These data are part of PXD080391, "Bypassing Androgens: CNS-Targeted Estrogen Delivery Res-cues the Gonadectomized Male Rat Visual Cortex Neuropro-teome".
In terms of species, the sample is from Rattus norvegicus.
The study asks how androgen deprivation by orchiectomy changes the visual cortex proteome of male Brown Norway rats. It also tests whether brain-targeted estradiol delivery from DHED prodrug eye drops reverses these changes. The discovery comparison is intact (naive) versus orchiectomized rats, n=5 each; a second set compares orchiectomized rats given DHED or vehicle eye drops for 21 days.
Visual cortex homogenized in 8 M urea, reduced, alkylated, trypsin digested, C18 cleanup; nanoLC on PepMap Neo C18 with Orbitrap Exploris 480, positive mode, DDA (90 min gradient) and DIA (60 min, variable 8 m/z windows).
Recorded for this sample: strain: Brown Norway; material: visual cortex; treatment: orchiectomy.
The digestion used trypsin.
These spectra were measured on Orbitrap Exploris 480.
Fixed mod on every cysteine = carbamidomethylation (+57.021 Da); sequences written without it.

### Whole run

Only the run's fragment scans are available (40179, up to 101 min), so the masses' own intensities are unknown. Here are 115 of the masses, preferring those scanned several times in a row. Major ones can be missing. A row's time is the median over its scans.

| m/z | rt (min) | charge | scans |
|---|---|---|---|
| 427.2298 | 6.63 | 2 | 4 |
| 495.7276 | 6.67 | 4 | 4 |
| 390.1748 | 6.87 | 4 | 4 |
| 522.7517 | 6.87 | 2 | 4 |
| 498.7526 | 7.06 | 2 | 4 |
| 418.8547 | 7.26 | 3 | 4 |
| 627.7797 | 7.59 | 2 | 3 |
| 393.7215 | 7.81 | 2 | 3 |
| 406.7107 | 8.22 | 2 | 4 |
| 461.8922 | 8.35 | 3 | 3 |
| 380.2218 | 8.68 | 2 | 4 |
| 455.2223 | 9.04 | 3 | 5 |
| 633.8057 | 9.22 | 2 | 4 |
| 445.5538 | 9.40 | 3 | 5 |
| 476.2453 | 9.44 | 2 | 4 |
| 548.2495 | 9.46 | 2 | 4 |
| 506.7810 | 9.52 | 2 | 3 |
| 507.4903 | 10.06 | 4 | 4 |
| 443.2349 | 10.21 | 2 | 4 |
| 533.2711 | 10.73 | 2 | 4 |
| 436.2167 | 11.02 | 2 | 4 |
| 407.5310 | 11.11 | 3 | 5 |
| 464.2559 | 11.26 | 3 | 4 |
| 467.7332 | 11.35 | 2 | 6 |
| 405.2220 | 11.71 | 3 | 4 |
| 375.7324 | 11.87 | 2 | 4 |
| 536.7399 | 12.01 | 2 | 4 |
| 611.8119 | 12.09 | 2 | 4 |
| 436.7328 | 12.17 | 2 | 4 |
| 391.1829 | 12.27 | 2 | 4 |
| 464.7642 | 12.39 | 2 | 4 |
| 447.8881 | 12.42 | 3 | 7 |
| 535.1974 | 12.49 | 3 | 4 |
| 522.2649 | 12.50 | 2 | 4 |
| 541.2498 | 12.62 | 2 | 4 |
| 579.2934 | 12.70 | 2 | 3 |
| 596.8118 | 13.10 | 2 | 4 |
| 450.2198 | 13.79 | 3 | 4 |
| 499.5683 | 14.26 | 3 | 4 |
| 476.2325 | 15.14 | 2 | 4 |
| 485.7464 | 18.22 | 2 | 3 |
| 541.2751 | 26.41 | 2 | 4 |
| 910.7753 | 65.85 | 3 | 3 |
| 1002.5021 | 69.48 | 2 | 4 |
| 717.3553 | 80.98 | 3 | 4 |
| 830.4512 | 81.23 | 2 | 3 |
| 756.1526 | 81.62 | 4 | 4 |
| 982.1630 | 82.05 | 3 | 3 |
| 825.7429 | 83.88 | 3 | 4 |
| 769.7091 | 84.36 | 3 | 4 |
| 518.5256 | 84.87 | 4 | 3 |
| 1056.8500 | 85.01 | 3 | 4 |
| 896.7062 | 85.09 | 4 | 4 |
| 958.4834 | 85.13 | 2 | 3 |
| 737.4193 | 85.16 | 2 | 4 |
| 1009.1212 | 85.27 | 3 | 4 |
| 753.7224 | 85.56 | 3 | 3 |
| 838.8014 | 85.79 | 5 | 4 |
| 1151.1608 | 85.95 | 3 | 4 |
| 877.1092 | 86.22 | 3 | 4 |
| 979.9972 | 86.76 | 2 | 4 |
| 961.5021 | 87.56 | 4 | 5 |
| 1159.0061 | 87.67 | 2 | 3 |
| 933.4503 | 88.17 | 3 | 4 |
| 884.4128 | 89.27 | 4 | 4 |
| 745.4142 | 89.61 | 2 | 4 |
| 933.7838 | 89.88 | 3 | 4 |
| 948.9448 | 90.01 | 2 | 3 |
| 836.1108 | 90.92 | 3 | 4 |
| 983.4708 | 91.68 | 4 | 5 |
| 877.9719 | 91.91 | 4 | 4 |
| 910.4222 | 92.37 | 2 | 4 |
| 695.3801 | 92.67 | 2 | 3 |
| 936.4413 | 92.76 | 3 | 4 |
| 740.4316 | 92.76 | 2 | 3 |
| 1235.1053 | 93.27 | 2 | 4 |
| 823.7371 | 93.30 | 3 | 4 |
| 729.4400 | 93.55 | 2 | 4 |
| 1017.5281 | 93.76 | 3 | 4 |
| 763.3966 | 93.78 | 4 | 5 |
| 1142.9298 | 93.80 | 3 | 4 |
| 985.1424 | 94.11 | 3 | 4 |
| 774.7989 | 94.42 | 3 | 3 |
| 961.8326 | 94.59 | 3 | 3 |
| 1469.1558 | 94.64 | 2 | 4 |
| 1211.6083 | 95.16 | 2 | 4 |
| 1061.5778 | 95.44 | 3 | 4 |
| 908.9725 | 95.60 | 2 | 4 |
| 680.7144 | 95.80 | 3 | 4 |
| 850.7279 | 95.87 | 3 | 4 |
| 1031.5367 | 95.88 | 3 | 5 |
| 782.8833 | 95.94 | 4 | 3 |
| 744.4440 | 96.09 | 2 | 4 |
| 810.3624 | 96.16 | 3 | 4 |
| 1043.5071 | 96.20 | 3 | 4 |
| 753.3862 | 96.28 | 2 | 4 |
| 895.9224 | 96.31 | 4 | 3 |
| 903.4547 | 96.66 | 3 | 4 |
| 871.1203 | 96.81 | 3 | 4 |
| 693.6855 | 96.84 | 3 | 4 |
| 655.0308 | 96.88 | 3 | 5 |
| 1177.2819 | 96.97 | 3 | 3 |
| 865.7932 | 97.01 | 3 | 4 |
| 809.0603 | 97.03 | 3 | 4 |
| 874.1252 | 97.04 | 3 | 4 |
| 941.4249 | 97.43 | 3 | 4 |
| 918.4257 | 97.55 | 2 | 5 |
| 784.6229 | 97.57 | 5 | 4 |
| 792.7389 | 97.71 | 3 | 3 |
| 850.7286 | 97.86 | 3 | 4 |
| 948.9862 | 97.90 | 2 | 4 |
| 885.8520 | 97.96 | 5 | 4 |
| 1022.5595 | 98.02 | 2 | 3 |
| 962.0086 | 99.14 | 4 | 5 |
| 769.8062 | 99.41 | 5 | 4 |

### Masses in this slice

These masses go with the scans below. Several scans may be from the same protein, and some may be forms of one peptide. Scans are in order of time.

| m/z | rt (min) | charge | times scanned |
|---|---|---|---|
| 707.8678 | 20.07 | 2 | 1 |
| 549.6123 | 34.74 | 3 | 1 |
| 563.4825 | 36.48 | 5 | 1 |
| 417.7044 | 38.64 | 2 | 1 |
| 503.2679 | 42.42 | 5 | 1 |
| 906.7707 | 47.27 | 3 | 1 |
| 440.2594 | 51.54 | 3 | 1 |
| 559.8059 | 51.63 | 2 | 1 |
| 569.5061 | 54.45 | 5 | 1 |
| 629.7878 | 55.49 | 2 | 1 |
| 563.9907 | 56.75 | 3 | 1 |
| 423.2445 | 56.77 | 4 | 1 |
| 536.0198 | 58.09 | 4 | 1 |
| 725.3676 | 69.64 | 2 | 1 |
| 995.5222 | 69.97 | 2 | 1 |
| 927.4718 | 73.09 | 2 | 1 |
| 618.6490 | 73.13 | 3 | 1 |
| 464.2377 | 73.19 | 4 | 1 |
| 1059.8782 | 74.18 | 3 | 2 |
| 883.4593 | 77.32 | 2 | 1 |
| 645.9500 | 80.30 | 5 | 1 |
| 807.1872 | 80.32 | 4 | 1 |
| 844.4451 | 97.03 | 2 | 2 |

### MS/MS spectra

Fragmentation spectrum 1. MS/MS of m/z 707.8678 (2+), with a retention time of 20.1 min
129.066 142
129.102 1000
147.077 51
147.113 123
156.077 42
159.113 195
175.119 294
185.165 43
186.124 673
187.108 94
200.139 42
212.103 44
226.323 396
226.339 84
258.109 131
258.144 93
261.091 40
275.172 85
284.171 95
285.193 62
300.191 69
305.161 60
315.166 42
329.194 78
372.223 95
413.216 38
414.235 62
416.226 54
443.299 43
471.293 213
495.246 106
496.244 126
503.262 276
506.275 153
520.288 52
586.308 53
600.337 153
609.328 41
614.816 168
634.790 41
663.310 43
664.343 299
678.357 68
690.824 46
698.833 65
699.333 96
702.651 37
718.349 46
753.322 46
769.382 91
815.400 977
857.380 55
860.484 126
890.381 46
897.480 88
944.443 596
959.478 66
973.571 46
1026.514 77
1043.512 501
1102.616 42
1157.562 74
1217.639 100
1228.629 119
Ion assignments:
a2	159.113
y1	175.119
internal GK	186.124
b2	187.108
internal VGK	285.193
y3	329.194
b4	372.223
internal GKVE	414.235
y4	416.226
a5	443.299
b5	471.293
y11^2	586.308
b6	600.337
y12^2	614.816
y7	718.349
y8	815.400
y9	944.443
y10	1043.512
y12	1228.629
Candidate: SVGKVEPSSQSPGR
ID confidence: 0.99
Source protein: ELKS/Rab6-interacting/CAST family member 1 (Erc1, Q811U3)
Looks chimeric with: EQMEKDIQEHK, charge 2, m/z 707.83; its peaks: y1 147.113, b2 258.109, y2 284.171, y3 413.216, y6 769.382, y7 897.480, y9 1157.562

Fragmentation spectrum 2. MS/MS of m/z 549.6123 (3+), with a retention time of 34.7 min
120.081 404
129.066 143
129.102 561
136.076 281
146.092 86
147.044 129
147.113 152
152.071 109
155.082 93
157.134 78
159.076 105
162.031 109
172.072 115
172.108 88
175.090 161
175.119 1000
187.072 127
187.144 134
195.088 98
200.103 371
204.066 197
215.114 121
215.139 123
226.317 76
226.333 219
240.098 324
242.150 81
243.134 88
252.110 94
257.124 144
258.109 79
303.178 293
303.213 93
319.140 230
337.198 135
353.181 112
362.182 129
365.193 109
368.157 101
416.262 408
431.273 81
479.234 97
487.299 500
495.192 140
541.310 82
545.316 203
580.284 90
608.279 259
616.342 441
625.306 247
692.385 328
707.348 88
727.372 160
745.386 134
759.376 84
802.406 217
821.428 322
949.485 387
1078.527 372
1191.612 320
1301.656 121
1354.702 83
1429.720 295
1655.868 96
Ion assignments:
F immonium	120.081
a2	172.108
y1	175.119
b2	200.103
y2	303.213
y3	431.273
y4	545.316
y5	692.385
y6	821.428
y7	949.485
y8	1078.527
y9	1191.612
y10-H2O	1301.656
y11-H2O	1429.720
Candidate: AQQQLEQEFNQKR
ID confidence: 0.99
Source protein: Rab GTPase-binding effector protein 1 (Rabep1, O35550)

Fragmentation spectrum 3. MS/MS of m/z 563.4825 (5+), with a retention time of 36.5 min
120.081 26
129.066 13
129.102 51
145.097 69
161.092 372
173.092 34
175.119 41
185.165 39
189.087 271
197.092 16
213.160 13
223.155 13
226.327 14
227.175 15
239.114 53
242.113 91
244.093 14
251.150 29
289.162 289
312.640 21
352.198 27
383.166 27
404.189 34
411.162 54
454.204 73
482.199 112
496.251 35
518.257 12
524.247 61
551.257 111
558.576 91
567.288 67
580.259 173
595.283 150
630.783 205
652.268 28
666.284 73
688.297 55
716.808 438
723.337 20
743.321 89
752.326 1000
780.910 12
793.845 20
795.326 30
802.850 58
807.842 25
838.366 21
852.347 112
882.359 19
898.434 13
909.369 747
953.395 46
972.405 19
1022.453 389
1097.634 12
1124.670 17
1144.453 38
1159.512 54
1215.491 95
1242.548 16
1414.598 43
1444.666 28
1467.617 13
Ion assignments:
y1	175.119
a2	185.165
b2	213.160
y4	518.257
y13	1444.666
Candidate: VLPGMHHPIQMKPADSEKNNAVEDR
ID confidence: 0.60
Source protein: CUGBP Elav-like family member 1 (Celf1, Q4QQT3), if the peptide is right

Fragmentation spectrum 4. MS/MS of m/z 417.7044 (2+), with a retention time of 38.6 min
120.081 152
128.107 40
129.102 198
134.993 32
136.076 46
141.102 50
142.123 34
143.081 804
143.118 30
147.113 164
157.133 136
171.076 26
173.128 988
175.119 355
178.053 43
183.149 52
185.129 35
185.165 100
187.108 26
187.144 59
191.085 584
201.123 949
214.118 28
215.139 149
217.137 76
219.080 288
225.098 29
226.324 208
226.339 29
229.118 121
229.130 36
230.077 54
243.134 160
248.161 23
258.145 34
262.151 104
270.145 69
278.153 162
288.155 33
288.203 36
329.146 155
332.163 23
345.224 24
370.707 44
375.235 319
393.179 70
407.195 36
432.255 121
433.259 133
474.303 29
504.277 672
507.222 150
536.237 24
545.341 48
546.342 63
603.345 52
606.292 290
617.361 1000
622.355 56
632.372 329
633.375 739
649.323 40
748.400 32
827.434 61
Ion assignments:
y1-H2O	129.102
y1	147.113
a2	201.123
b2	229.118
y2	278.153
y3	393.179
y4	507.222
y5	606.292
Candidate: DLVNDMK
ID confidence: 0.98
Source protein: Annexin A5 (Anxa5, P14668)

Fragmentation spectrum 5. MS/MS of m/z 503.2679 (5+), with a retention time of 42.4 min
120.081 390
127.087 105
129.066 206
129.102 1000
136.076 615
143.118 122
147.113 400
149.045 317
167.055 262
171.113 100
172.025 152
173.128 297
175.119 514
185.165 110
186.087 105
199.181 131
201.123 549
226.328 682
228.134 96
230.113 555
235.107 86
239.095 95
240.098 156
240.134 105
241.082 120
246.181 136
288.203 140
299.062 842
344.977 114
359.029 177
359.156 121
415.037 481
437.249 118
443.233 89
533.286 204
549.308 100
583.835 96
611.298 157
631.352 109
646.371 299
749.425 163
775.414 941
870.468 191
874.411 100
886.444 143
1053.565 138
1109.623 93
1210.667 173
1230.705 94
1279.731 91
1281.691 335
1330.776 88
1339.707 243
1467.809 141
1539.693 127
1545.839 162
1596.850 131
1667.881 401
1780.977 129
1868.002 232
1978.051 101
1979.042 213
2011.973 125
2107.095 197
Ion assignments:
a2	173.128
y1	175.119
b2	201.123
y18-H2O^2	1053.565
y9	1109.623
y10	1210.667
y11	1339.707
y12	1467.809
y13	1596.850
y14	1667.881
y15	1780.977
y16	1868.002
y17-H2O	1978.051
y17-NH3	1979.042
y18-NH3	2107.095
Candidate: LSSTQQSLAEKETHLTNLRAER
ID confidence: 0.90
Source protein: ELKS/Rab6-interacting/CAST family member 1 (Erc1, Q811U3)

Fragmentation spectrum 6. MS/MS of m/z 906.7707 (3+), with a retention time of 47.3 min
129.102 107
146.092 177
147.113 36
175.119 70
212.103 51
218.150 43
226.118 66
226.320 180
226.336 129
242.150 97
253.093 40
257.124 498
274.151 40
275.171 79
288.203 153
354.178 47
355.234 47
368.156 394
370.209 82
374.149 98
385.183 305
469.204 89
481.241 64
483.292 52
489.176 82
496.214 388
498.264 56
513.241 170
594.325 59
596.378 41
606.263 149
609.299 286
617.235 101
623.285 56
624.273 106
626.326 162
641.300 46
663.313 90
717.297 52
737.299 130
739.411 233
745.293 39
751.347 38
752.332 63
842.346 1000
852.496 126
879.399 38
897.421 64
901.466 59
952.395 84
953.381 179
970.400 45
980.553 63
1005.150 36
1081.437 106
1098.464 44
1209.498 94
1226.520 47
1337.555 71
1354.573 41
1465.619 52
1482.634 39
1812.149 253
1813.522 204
Ion assignments:
internal QP	226.118
internal QL	242.150
internal N[+0.9840]H	253.093
b2	257.124
internal QQP	354.178
internal QLL	355.234
b3-NH3	368.156
internal QQL	370.209
y3	374.149
b3	385.183
internal PQQN[+0.9840]	469.204
internal QQLL	483.292
y4	489.176
b4-NH3	496.214
internal QQQL	498.264
b4	513.241
internal PQQN[+0.9840]H	606.263
b5-NH3	609.299
y5	617.235
b5	626.326
internal PQQN[+0.9840]HM	737.299
b6	739.411
y6	745.293
y7	842.346
b7	852.496
y8-H2O	952.395
y8-NH3	953.381
y8	970.400
b8	980.553
y9-NH3	1081.437
y9	1098.464
y10-NH3	1209.498
y10	1226.520
y11-NH3	1337.555
y11	1354.573
y12-NH3	1465.619
y12	1482.634
Candidate: QQQQLLIQQQQQQQQPQQN[+0.9840]HMS
ID confidence: 0.98
Source protein: a variant or close relative of Protein lin-7 homolog A (Lin7a, Q9Z250)

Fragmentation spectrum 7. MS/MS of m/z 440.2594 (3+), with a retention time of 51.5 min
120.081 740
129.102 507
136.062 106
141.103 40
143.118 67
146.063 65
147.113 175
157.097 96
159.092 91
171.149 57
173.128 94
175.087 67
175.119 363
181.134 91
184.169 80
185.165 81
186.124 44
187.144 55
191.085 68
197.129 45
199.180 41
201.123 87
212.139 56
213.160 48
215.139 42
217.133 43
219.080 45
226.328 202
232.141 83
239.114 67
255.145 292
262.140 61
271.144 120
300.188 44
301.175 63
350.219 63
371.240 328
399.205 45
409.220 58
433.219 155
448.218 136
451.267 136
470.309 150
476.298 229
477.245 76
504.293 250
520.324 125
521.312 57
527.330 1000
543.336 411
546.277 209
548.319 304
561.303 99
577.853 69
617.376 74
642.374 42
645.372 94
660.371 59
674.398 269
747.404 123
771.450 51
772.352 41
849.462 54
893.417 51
Ion assignments:
F immonium	120.081
internal GV-CO	129.102
internal GV	157.097
y1	175.119
a2	185.165
y3^2	186.124
internal VP	197.129
b2	213.160
b4-H2O^2	217.133
internal HT	239.114
y2-NH3	255.145
b3	350.219
y3	371.240
internal PPFG	399.205
internal HTPP	433.219
b4	451.267
y4	470.309
a5	520.324
y5	527.330
b5	548.319
a6	617.376
b6	645.372
y6	674.398
y7	771.450
b8	849.462
Candidate: VLHTPPFGVVPR
ID confidence: 0.99
Source protein: BCL11 transcription factor A (Bcl11a, A0A0G2K4M7)

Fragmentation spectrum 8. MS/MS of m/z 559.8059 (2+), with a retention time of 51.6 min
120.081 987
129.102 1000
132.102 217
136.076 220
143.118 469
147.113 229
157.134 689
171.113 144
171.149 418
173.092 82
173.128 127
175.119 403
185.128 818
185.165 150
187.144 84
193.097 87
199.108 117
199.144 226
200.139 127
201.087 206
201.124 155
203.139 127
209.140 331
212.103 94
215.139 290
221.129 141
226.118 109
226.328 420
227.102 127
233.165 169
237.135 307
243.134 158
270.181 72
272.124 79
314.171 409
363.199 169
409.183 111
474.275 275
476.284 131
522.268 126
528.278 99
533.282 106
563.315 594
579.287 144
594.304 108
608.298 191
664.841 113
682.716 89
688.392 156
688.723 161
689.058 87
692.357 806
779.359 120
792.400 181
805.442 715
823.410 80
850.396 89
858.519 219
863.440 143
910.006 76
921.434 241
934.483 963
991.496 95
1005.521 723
Ion assignments:
a2	157.134
y1	175.119
b2	185.128
b3	314.171
y3	363.199
y4	476.284
y5	563.315
y6	692.357
y7	805.442
y8	934.483
y9	1005.521
Candidate: IAELESLTSR
ID confidence: 0.99
Source protein: ELKS/Rab6-interacting/CAST family member 1 (Erc1, Q811U3)

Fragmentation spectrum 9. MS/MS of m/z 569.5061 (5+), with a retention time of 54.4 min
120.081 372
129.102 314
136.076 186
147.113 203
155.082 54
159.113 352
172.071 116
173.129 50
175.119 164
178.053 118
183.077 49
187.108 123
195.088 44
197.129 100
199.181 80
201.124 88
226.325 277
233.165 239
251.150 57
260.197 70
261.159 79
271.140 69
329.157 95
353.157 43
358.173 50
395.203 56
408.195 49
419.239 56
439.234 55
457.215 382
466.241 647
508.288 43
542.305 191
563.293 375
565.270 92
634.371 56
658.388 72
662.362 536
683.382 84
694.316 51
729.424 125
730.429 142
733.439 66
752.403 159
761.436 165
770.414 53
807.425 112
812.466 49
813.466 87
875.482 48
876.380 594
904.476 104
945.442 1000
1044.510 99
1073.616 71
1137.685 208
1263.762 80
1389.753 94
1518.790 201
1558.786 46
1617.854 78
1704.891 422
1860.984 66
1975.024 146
Ion assignments:
y1-H2O	129.102
y1	147.113
y2	260.197
b3	329.157
b4	457.215
b6	683.382
b7-H2O	752.403
b7	770.414
y12	1389.753
y13	1518.790
y14	1617.854
y15	1704.891
y17	1860.984
y18	1975.024
Candidate: RGDQLLSVNGVSVEGEHHEKAVELLK
ID confidence: 0.90
Source protein: Protein lin-7 homolog A (Lin7a, Q9Z250) (or a close relative)

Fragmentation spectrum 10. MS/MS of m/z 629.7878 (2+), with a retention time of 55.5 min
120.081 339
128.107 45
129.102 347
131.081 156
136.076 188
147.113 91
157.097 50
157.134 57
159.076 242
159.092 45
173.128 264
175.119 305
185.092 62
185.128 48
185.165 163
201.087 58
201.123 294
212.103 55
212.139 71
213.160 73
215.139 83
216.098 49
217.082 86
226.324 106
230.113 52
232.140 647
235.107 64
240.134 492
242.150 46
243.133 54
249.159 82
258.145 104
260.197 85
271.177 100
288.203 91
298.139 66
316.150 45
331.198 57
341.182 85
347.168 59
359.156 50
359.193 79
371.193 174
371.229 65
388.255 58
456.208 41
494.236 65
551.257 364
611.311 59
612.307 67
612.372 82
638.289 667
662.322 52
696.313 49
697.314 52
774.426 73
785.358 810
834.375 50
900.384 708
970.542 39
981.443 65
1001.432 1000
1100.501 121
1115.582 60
Ion assignments:
F immonium	120.081
a2	131.081
b2	159.076
internal TV-CO	173.128
y1	175.119
internal TV	201.123
internal TD	217.082
y2	232.140
internal FS	235.107
b3-H2O	240.134
b3	258.145
internal VTD-H2O	298.139
internal VTD	316.150
a4	331.198
b4-H2O	341.182
y3	347.168
b4	359.193
b5-H2O	456.208
y4	494.236
y5	551.257
y6	638.289
y7	785.358
y8	900.384
y9	1001.432
y10	1100.501
Candidate: GTVTDFSGFDGR
ID confidence: 0.99
Source protein: Annexin A5 (Anxa5, P14668)

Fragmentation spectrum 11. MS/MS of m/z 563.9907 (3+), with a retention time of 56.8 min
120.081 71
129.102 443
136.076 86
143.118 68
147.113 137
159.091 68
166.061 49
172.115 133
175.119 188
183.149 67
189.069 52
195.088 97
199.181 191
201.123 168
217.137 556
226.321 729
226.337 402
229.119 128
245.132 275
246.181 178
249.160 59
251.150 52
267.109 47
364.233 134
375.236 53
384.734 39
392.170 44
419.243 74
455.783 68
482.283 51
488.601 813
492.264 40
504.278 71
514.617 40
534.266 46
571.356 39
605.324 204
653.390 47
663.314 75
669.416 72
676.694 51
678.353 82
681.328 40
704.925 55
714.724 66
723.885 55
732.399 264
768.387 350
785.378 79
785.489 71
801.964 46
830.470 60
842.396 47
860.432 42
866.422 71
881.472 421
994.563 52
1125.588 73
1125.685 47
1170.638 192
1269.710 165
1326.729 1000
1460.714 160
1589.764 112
Ion assignments:
y1	175.119
a2	199.181
b3	364.233
y8^2	455.783
y4-NH3	482.283
y13^3	488.601
y6	669.416
y13-NH3^2	723.885
y13^2	732.399
y10	1170.638
y11	1269.710
y12	1326.729
Candidate: LLHGVMEQLGIARPR
ID confidence: 0.99
Source protein: Neuroendocrine protein 7B2 (Scg5, P27682)
Looks chimeric with: MLLYTEVTR, charge 2, m/z 563.30; its peaks: b2 245.132, y3 375.236, y4 504.278, y5 605.324, y6 768.387, y7 881.472, y8 994.563

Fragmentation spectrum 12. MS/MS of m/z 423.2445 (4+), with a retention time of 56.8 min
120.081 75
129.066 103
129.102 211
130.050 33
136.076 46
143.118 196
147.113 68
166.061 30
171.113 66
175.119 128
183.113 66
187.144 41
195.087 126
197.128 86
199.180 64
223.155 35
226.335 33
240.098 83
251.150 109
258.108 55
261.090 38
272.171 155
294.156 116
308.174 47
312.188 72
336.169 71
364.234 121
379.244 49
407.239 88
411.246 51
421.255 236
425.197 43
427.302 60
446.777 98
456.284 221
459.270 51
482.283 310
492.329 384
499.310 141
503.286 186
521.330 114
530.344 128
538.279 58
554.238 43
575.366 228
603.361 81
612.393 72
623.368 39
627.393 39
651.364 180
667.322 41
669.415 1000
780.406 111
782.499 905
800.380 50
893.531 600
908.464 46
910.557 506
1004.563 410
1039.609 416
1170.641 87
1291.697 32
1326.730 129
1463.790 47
Same neutral mass as scan 11, at another charge and at about the same time. The peaks in common include that scan's b3, y1, y6, y10 and y12.
Ion assignments:
internal LG-CO	143.118
internal LG	171.113
y1	175.119
internal HG	195.087
a2	199.180
internal LH-CO	223.155
internal EQ-H2O	240.098
internal LH	251.150
internal EQ	258.108
internal ME	261.090
y2	272.171
internal HGV	294.156
b3	364.234
internal LHGV	407.239
y3-NH3	411.246
b4	421.255
internal HGVM	425.197
y4-NH3	482.283
y4	499.310
y5	612.393
a6	623.368
b6	651.364
y6	669.415
b7	780.406
y7	782.499
y8-NH3	893.531
b8	908.464
y8	910.557
y9	1039.609
y10	1170.641
y12	1326.730
y13	1463.790
Candidate: LLHGVMEQLGIARPR
ID confidence: 0.99
Source protein: Neuroendocrine protein 7B2 (Scg5, P27682)

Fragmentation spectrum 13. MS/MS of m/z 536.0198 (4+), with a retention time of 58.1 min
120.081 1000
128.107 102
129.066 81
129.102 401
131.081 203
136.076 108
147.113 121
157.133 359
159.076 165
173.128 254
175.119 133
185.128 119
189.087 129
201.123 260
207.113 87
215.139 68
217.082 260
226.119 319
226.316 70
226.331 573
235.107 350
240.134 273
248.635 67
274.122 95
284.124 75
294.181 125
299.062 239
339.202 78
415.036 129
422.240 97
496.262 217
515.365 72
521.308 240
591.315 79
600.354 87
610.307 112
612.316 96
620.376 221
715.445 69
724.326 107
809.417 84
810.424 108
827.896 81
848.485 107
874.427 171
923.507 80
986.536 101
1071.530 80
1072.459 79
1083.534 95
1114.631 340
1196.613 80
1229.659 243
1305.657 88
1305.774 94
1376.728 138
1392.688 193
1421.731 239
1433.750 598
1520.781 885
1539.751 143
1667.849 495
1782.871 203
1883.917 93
Against scan 10, the neutral mass is about 882.49 Da heavier. Recurring here: scan 10's b2. Shifted by that mass: scan 10's y2 to 1114.631 (y10 here), y3 to 1229.659 (y11 here), y4 to 1376.728 (y12 here), y5 to 1433.750 (y13 here), y6 to 1520.781 (y14 here).
Ion assignments:
F immonium	120.081
y1-H2O	129.102
a2	131.081
y1	147.113
b2	159.076
b3-H2O	240.134
y4	515.365
y6	715.445
y10	1114.631
y11	1229.659
y12	1376.728
y13	1433.750
y14	1520.781
y15	1667.849
y16	1782.871
y17	1883.917
Candidate: GTVTDFSGFDGRADAEVLRK
ID confidence: 0.99
Source protein: Annexin A5 (Anxa5, P14668)
Looks chimeric with: ALPQICLLSNPHSR, charge 3, m/z 535.96; its peaks: y1 175.119, b2 185.128, y4 496.262, y5 610.307, y7 810.424, y8 923.507, y9 1083.534, y10 1196.613, y12 1421.731

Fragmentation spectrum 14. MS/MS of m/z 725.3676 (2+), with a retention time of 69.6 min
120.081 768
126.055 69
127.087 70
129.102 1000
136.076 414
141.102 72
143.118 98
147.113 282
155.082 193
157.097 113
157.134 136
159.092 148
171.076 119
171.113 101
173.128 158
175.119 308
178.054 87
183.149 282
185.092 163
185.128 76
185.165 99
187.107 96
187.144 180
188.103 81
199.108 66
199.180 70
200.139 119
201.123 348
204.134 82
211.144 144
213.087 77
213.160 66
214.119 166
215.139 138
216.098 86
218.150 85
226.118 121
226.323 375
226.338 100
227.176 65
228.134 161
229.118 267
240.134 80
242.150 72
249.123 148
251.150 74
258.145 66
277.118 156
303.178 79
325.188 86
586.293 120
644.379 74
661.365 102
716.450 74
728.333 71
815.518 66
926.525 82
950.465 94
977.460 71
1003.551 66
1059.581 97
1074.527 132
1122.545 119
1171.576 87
Against scan 4, this peptide measures about 615.33 Da heavier. Shared peaks include that scan's b2 and y1. Moved by the same mass: scan 4's y4 to 1122.545 (y10 here).
Ion assignments:
y1-H2O	129.102
y1	147.113
y2-NH3	187.107
a2	201.123
y2	204.134
b2	229.118
y10	1122.545
Candidate: DLVNDMKSELTGK
ID confidence: 0.90
Source protein: Annexin A5 (Anxa5, P14668)

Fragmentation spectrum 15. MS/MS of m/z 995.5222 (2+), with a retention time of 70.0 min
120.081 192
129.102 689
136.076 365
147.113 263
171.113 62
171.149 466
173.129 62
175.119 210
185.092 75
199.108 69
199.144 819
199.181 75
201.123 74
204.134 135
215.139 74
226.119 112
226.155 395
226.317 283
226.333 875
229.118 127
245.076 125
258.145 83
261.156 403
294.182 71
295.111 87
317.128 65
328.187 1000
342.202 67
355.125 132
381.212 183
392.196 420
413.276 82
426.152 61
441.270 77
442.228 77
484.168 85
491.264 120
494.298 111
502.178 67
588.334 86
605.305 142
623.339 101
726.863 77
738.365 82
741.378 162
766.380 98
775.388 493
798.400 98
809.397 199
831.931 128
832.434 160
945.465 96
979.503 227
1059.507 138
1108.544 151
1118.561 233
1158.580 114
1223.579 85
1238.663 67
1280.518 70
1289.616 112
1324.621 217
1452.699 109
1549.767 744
Ion assignments:
F immonium	120.081
y1-H2O	129.102
y1	147.113
internal GL	171.113
a2	171.149
b2	199.144
internal VE-CO	201.123
y2	204.134
internal PK	226.155
internal VE	229.118
internal DE	245.076
y3	261.156
b3	328.187
internal VEL	342.202
y4	392.196
a4	413.276
b4	441.270
internal PKTD	442.228
y5	491.264
y6	605.305
y14^2	726.863
b14-H2O^2	741.378
y15-H2O^2	766.380
y15^2	775.388
y8	809.397
y16^2	831.931
y16^2 isotope	832.434
y10	979.503
y11	1108.544
y12	1223.579
b12	1238.663
y13	1324.621
y15	1549.767
Candidate: VVELPKTDEGLGFNVMGGK
ID confidence: 0.99
Source protein: Protein lin-7 homolog A (Lin7a, Q9Z250)

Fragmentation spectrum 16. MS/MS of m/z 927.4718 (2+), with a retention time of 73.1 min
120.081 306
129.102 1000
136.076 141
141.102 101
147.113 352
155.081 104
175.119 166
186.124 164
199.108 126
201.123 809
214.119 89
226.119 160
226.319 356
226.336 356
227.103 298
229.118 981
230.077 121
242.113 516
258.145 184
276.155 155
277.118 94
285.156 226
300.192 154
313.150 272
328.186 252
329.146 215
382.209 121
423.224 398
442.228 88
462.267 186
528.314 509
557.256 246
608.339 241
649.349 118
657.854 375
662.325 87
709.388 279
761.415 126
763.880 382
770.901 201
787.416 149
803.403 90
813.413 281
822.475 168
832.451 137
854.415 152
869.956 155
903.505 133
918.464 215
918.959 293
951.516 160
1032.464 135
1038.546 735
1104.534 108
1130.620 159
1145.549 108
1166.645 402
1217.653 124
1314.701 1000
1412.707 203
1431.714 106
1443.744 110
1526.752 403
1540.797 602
Against scan 14, the neutral mass is about 404.21 Da heavier. Shared peaks include scan 14's b2 and y1. Shifted by that mass: that scan's y2 to 608.339 (y5 here), y10 to 1526.752 (y13 here).
Ion assignments:
F immonium	120.081
y1-H2O	129.102
y1	147.113
internal GK	186.124
a2	201.123
internal VN	214.119
b2	229.118
internal ND	230.077
y2-H2O	258.145
y2	276.155
internal FE	277.118
a3	300.192
b3	328.186
internal VND	329.146
y3	423.224
b4	442.228
b5	557.256
y5	608.339
y11^2	649.349
y6	709.388
y13^2	763.880
y14^2	813.413
y7	822.475
b15^2	854.415
y15^2	869.956
precursor-H2O^2	918.464
precursor-NH3^2	918.959
y8	951.516
b9	1032.464
y9	1038.546
b10	1145.549
y10	1166.645
y12	1412.707
b13	1431.714
y13	1526.752
Candidate: DLVNDMKSELTGKFEK
ID confidence: 0.99
Source protein: Annexin A5 (Anxa5, P14668)

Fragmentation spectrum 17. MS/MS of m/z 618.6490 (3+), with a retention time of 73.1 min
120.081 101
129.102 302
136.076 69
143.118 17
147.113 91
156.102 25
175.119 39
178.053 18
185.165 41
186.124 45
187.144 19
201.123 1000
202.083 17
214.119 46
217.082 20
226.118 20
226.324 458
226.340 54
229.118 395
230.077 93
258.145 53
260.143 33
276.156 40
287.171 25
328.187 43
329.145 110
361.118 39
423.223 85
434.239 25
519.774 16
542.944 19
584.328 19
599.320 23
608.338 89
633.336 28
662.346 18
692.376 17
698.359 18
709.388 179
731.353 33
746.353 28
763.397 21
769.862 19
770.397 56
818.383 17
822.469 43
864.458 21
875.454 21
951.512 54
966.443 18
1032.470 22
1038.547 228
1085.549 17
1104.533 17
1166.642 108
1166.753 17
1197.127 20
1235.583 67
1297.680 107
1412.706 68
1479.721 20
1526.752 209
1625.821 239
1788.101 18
The same neutral mass as scan 16, at another charge and at about the same time. Shared peaks include scan 16's y5, y6, y7, y8, y9, y10, y12 and y13.
Ion assignments:
F immonium	120.081
y1-H2O	129.102
y1	147.113
internal GK	186.124
a2	201.123
internal ND-CO	202.083
internal VN	214.119
internal SE	217.082
b2	229.118
internal ND	230.077
y2-H2O	258.145
internal MK	260.143
y2	276.156
internal TGK	287.171
b3	328.187
internal VND	329.145
internal NDM	361.118
y3	423.223
internal TGKF	434.239
y9^2	519.774
y5	608.338
y6	709.388
y7	822.469
y8	951.512
b9	1032.470
y9	1038.547
y10	1166.642
y11	1297.680
y12	1412.706
y13	1526.752
y14	1625.821
Candidate: DLVNDMKSELTGKFEK
ID confidence: 0.99
Source protein: Annexin A5 (Anxa5, P14668)

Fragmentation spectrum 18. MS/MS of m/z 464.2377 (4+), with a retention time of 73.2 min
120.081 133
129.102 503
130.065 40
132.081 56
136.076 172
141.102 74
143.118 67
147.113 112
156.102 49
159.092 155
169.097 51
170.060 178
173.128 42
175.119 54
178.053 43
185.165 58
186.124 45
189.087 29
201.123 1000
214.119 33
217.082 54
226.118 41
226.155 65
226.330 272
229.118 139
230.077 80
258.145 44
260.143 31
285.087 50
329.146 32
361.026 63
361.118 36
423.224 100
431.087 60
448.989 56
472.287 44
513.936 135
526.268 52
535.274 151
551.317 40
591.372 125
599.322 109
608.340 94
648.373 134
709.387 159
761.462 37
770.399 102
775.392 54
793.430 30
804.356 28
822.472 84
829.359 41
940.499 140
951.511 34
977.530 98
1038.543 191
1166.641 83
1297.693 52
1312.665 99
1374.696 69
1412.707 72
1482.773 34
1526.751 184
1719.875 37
The same neutral mass as scan 17, at another charge and at about the same time. The peaks in common include that scan's y6, y7, y8, y9, y10, y11, y12 and y13.
Ion assignments:
F immonium	120.081
y1-H2O	129.102
y1	147.113
a2	201.123
b2	229.118
y2-H2O	258.145
internal VND	329.146
internal NDM	361.118
y3	423.224
y4	551.317
y5	608.340
y6	709.387
y7	822.472
y8	951.511
y9	1038.543
y10	1166.641
y11	1297.693
y12	1412.707
y13	1526.751
Candidate: DLVNDMKSELTGKFEK
ID confidence: 0.99
Source protein: Annexin A5 (Anxa5, P14668)
Looks chimeric with: M[+15.9949]GIGGLDKEFSDIFRR, charge 4, m/z 464.99; its peaks: y1 175.119, y4 591.372, y6 793.430, y7 940.499, y10 1312.665, y12 1482.773

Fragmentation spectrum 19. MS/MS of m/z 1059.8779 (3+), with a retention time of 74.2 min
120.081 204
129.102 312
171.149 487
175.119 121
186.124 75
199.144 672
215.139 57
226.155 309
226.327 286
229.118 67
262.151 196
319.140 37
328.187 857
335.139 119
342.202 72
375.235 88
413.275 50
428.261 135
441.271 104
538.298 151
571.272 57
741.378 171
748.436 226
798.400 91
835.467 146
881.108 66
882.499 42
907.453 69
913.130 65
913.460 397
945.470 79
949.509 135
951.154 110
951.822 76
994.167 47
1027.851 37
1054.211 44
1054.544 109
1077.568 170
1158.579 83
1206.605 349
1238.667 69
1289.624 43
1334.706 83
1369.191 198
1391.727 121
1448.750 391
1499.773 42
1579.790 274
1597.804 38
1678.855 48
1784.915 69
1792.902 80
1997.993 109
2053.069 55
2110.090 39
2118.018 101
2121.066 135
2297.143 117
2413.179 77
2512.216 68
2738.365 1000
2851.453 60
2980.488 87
Compared with scan 15, the neutral mass is about 1187.58 Da heavier. The peaks in common include that scan's b2, b3, b4 and b12. Moved by the same mass: scan 15's y1 to 1334.706 (y11 here), y2 to 1391.727 (y12 here), y3 to 1448.750 (y13 here), y4 to 1579.790 (y14 here), y5 to 1678.855 (y15 here).
Ion assignments:
F immonium	120.081
a2	171.149
y1	175.119
internal GK	186.124
b2	199.144
internal PK	226.155
internal VE	229.118
y2	262.151
internal GFN	319.140
b3	328.187
internal VEL	342.202
y3	375.235
a4	413.275
b4	441.271
y4	538.298
internal PKTDE	571.272
b14-H2O^2	741.378
y6	748.436
y7	835.467
b8	882.499
b18-H2O^2	913.460
y8	949.509
precursor-NH3^3	1054.211
precursor-NH3^3 isotope	1054.544
y9	1077.568
y10	1206.605
b12	1238.667
y11	1334.706
y25^2	1369.191
y12	1391.727
y13	1448.750
b14	1499.773
y14	1579.790
y15	1678.855
y16	1792.902
y19	2110.090
b23-NH3	2413.179
y23	2512.216
Candidate: VVELPKTDEGLGFNVMGGKEQNSPIYISR
ID confidence: 0.99
Source protein: Protein lin-7 homolog A (Lin7a, Q9Z250)

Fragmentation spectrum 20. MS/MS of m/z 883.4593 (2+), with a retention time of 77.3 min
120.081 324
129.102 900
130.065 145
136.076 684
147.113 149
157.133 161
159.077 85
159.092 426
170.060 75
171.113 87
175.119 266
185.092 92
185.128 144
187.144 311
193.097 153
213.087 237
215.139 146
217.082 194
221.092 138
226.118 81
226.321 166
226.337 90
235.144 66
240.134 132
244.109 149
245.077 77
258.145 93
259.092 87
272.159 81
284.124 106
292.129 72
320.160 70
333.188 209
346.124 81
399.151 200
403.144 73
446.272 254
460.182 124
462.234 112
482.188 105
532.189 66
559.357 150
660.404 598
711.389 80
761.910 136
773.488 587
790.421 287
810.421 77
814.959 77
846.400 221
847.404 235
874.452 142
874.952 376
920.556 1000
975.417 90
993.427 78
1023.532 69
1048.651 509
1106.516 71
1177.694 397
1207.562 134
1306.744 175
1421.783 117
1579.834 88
Ion assignments:
F immonium	120.081
internal GT	159.077
W immonium	159.092
internal LG	171.113
y1	175.119
internal IT-CO	187.144
internal IT	215.139
internal TD	217.082
internal EK-H2O	240.134
b2	244.109
internal DE	245.077
internal EK	258.145
internal EE	259.092
internal LGT	272.159
y3	333.188
internal TDE	346.124
internal GTDE	403.144
y4	446.272
b4	460.182
y5	559.357
y6	660.404
y12^2	711.389
y13^2	761.910
y7	773.488
y14^2	790.421
precursor-H2O^2	874.452
precursor-NH3^2	874.952
y8	920.556
b8-H2O	975.417
b8	993.427
y9	1048.651
b9	1106.516
y10	1177.694
b10	1207.562
y11	1306.744
y14	1579.834
Candidate: WGTDEEKFITILGTR
ID confidence: 0.99
Source protein: Annexin A5 (Anxa5, P14668)

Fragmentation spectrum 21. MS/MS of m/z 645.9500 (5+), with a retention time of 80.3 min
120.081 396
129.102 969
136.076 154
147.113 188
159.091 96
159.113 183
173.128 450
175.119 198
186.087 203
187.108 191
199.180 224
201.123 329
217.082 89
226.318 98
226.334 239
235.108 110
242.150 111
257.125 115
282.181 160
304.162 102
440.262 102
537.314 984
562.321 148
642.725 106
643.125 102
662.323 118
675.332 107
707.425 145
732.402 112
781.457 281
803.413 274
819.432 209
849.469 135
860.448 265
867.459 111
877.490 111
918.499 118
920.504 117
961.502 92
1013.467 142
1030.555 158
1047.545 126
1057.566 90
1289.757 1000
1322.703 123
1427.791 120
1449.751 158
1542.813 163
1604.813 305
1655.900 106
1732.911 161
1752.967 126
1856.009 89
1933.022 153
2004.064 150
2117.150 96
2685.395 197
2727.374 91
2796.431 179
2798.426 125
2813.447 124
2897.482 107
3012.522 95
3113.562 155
Ion assignments:
y1-H2O	129.102
y1	147.113
y3^2	159.113
b2	187.108
b3-H2O	282.181
y6	562.321
y9	849.469
y10	920.504
y11	1057.566
y14	1427.791
y15	1542.813
y16	1655.900
y18	1856.009
y26	2685.395
y27-NH3	2796.431
y27	2813.447
Candidate: VSLLQGDLSEKEASLLDLKEHASSLASSGLK
ID confidence: 0.90
Source protein: ELKS/Rab6-interacting/CAST family member 1 (Erc1, Q811U3)
Looks chimeric with: DNHLLGTFDLTGIPPAPR, charge 3, m/z 645.34; its peaks: y1 175.119, y4 440.262, y5 537.314, y7 707.425, b9 1013.467

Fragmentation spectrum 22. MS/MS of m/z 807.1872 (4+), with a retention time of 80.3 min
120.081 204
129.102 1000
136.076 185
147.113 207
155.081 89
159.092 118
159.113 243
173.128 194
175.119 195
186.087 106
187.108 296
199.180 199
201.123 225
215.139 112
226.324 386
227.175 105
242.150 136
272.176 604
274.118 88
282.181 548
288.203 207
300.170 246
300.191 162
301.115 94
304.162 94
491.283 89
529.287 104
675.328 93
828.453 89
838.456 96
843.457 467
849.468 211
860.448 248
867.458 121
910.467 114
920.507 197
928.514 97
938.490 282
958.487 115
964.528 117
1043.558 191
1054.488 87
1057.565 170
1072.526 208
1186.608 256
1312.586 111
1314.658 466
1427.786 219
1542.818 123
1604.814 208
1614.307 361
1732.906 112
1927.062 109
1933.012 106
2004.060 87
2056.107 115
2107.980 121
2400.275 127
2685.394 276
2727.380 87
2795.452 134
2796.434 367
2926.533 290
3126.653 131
Same neutral mass as scan 21, in a different charge state and at about the same time. The peaks in common include scan 21's y1, y3^2, y9, y10, y11, y14, y15 and y26.
Ion assignments:
y1-H2O	129.102
y1	147.113
y3^2	159.113
b2	187.108
b3-H2O	282.181
b3	300.191
internal QGD	301.115
y5	491.283
y11^2	529.287
y16^2	828.453
y24^3	838.456
y9	849.468
y10	920.507
y18^2	928.514
y27^3	938.490
y11	1057.565
y12	1186.608
y14	1427.786
y15	1542.818
y19	1927.062
y20	2056.107
y23	2400.275
y26	2685.394
y27-H2O	2795.452
y27-NH3	2796.434
y28	2926.533
y30	3126.653
Candidate: VSLLQGDLSEKEASLLDLKEHASSLASSGLK
ID confidence: 0.99
Source protein: ELKS/Rab6-interacting/CAST family member 1 (Erc1, Q811U3)

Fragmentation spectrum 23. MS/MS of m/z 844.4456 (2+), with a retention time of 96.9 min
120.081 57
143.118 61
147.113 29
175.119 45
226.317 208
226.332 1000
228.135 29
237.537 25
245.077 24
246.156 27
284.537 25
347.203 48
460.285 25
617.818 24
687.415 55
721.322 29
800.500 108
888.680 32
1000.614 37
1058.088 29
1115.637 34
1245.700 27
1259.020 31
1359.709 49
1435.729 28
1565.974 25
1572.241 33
Ion assignments:
a2	143.118
y1	175.119
b3	228.135
y2	246.156
y3	347.203
y4	460.285
y6	687.415
y7	800.500
y9	1000.614
y10	1115.637
y12	1359.709
Candidate: GLGTDEDSILNLLTAR
ID confidence: 0.99
Source protein: Annexin A5 (Anxa5, P14668)

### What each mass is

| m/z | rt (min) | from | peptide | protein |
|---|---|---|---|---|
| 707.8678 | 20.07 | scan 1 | SVGKVEPSSQSPGR | Erc1 |
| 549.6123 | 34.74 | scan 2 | AQQQLEQEFNQKR | Rabep1 |
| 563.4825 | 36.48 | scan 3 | VLPGMHHPIQMKPADSEKNNAVEDR (uncertain) | Celf1, if the peptide is right |
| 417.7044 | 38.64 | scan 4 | DLVNDMK | Anxa5 |
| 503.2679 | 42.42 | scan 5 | LSSTQQSLAEKETHLTNLRAER | Erc1 |
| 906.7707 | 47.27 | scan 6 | QQQQLLIQQQQQQQQPQQN[+0.9840]HMS | a variant or close relative of Lin7a |
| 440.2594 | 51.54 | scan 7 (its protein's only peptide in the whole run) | VLHTPPFGVVPR | Bcl11a (rests on one peptide) |
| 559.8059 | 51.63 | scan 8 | IAELESLTSR | Erc1 |
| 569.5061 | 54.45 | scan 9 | RGDQLLSVNGVSVEGEHHEKAVELLK | Lin7a (or a close relative) |
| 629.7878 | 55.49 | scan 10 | GTVTDFSGFDGR | Anxa5 |
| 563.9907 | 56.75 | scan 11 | LLHGVMEQLGIARPR | Scg5 |
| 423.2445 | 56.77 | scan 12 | LLHGVMEQLGIARPR | Scg5 |
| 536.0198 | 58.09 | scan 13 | GTVTDFSGFDGRADAEVLRK | Anxa5 |
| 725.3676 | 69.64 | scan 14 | DLVNDMKSELTGK | Anxa5 |
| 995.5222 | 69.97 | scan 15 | VVELPKTDEGLGFNVMGGK | Lin7a |
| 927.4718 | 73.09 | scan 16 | DLVNDMKSELTGKFEK | Anxa5 |
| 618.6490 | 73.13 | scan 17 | DLVNDMKSELTGKFEK | Anxa5 |
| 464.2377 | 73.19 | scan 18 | DLVNDMKSELTGKFEK | Anxa5 |
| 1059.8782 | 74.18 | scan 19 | VVELPKTDEGLGFNVMGGKEQNSPIYISR | Lin7a |
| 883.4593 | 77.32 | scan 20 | WGTDEEKFITILGTR | Anxa5 |
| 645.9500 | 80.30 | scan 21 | VSLLQGDLSEKEASLLDLKEHASSLASSGLK | Erc1 |
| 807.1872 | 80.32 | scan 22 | VSLLQGDLSEKEASLLDLKEHASSLASSGLK | Erc1 |
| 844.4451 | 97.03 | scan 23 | GLGTDEDSILNLLTAR | Anxa5 |

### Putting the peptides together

- Scans 1, 5, 8, 21 and 22: 4 peptides of ELKS/Rab6-interacting/CAST family member 1 (Erc1, Q811U3). These scans cover residues 7-20, 633-663, 751-760 and 827-848 of its 948 residues.
- Scans 4, 10, 13, 14, 16, 17, 18, 20 and 23: 7 peptides of Annexin A5 (Anxa5, P14668). These scans cover residues 5-24, 28-43, 62-77 and 185-199 of its 319 residues.
- Scans 6, 9, 15 and 19: 4 peptides of Protein lin-7 homolog A (Lin7a, Q9Z250) or of its close relatives.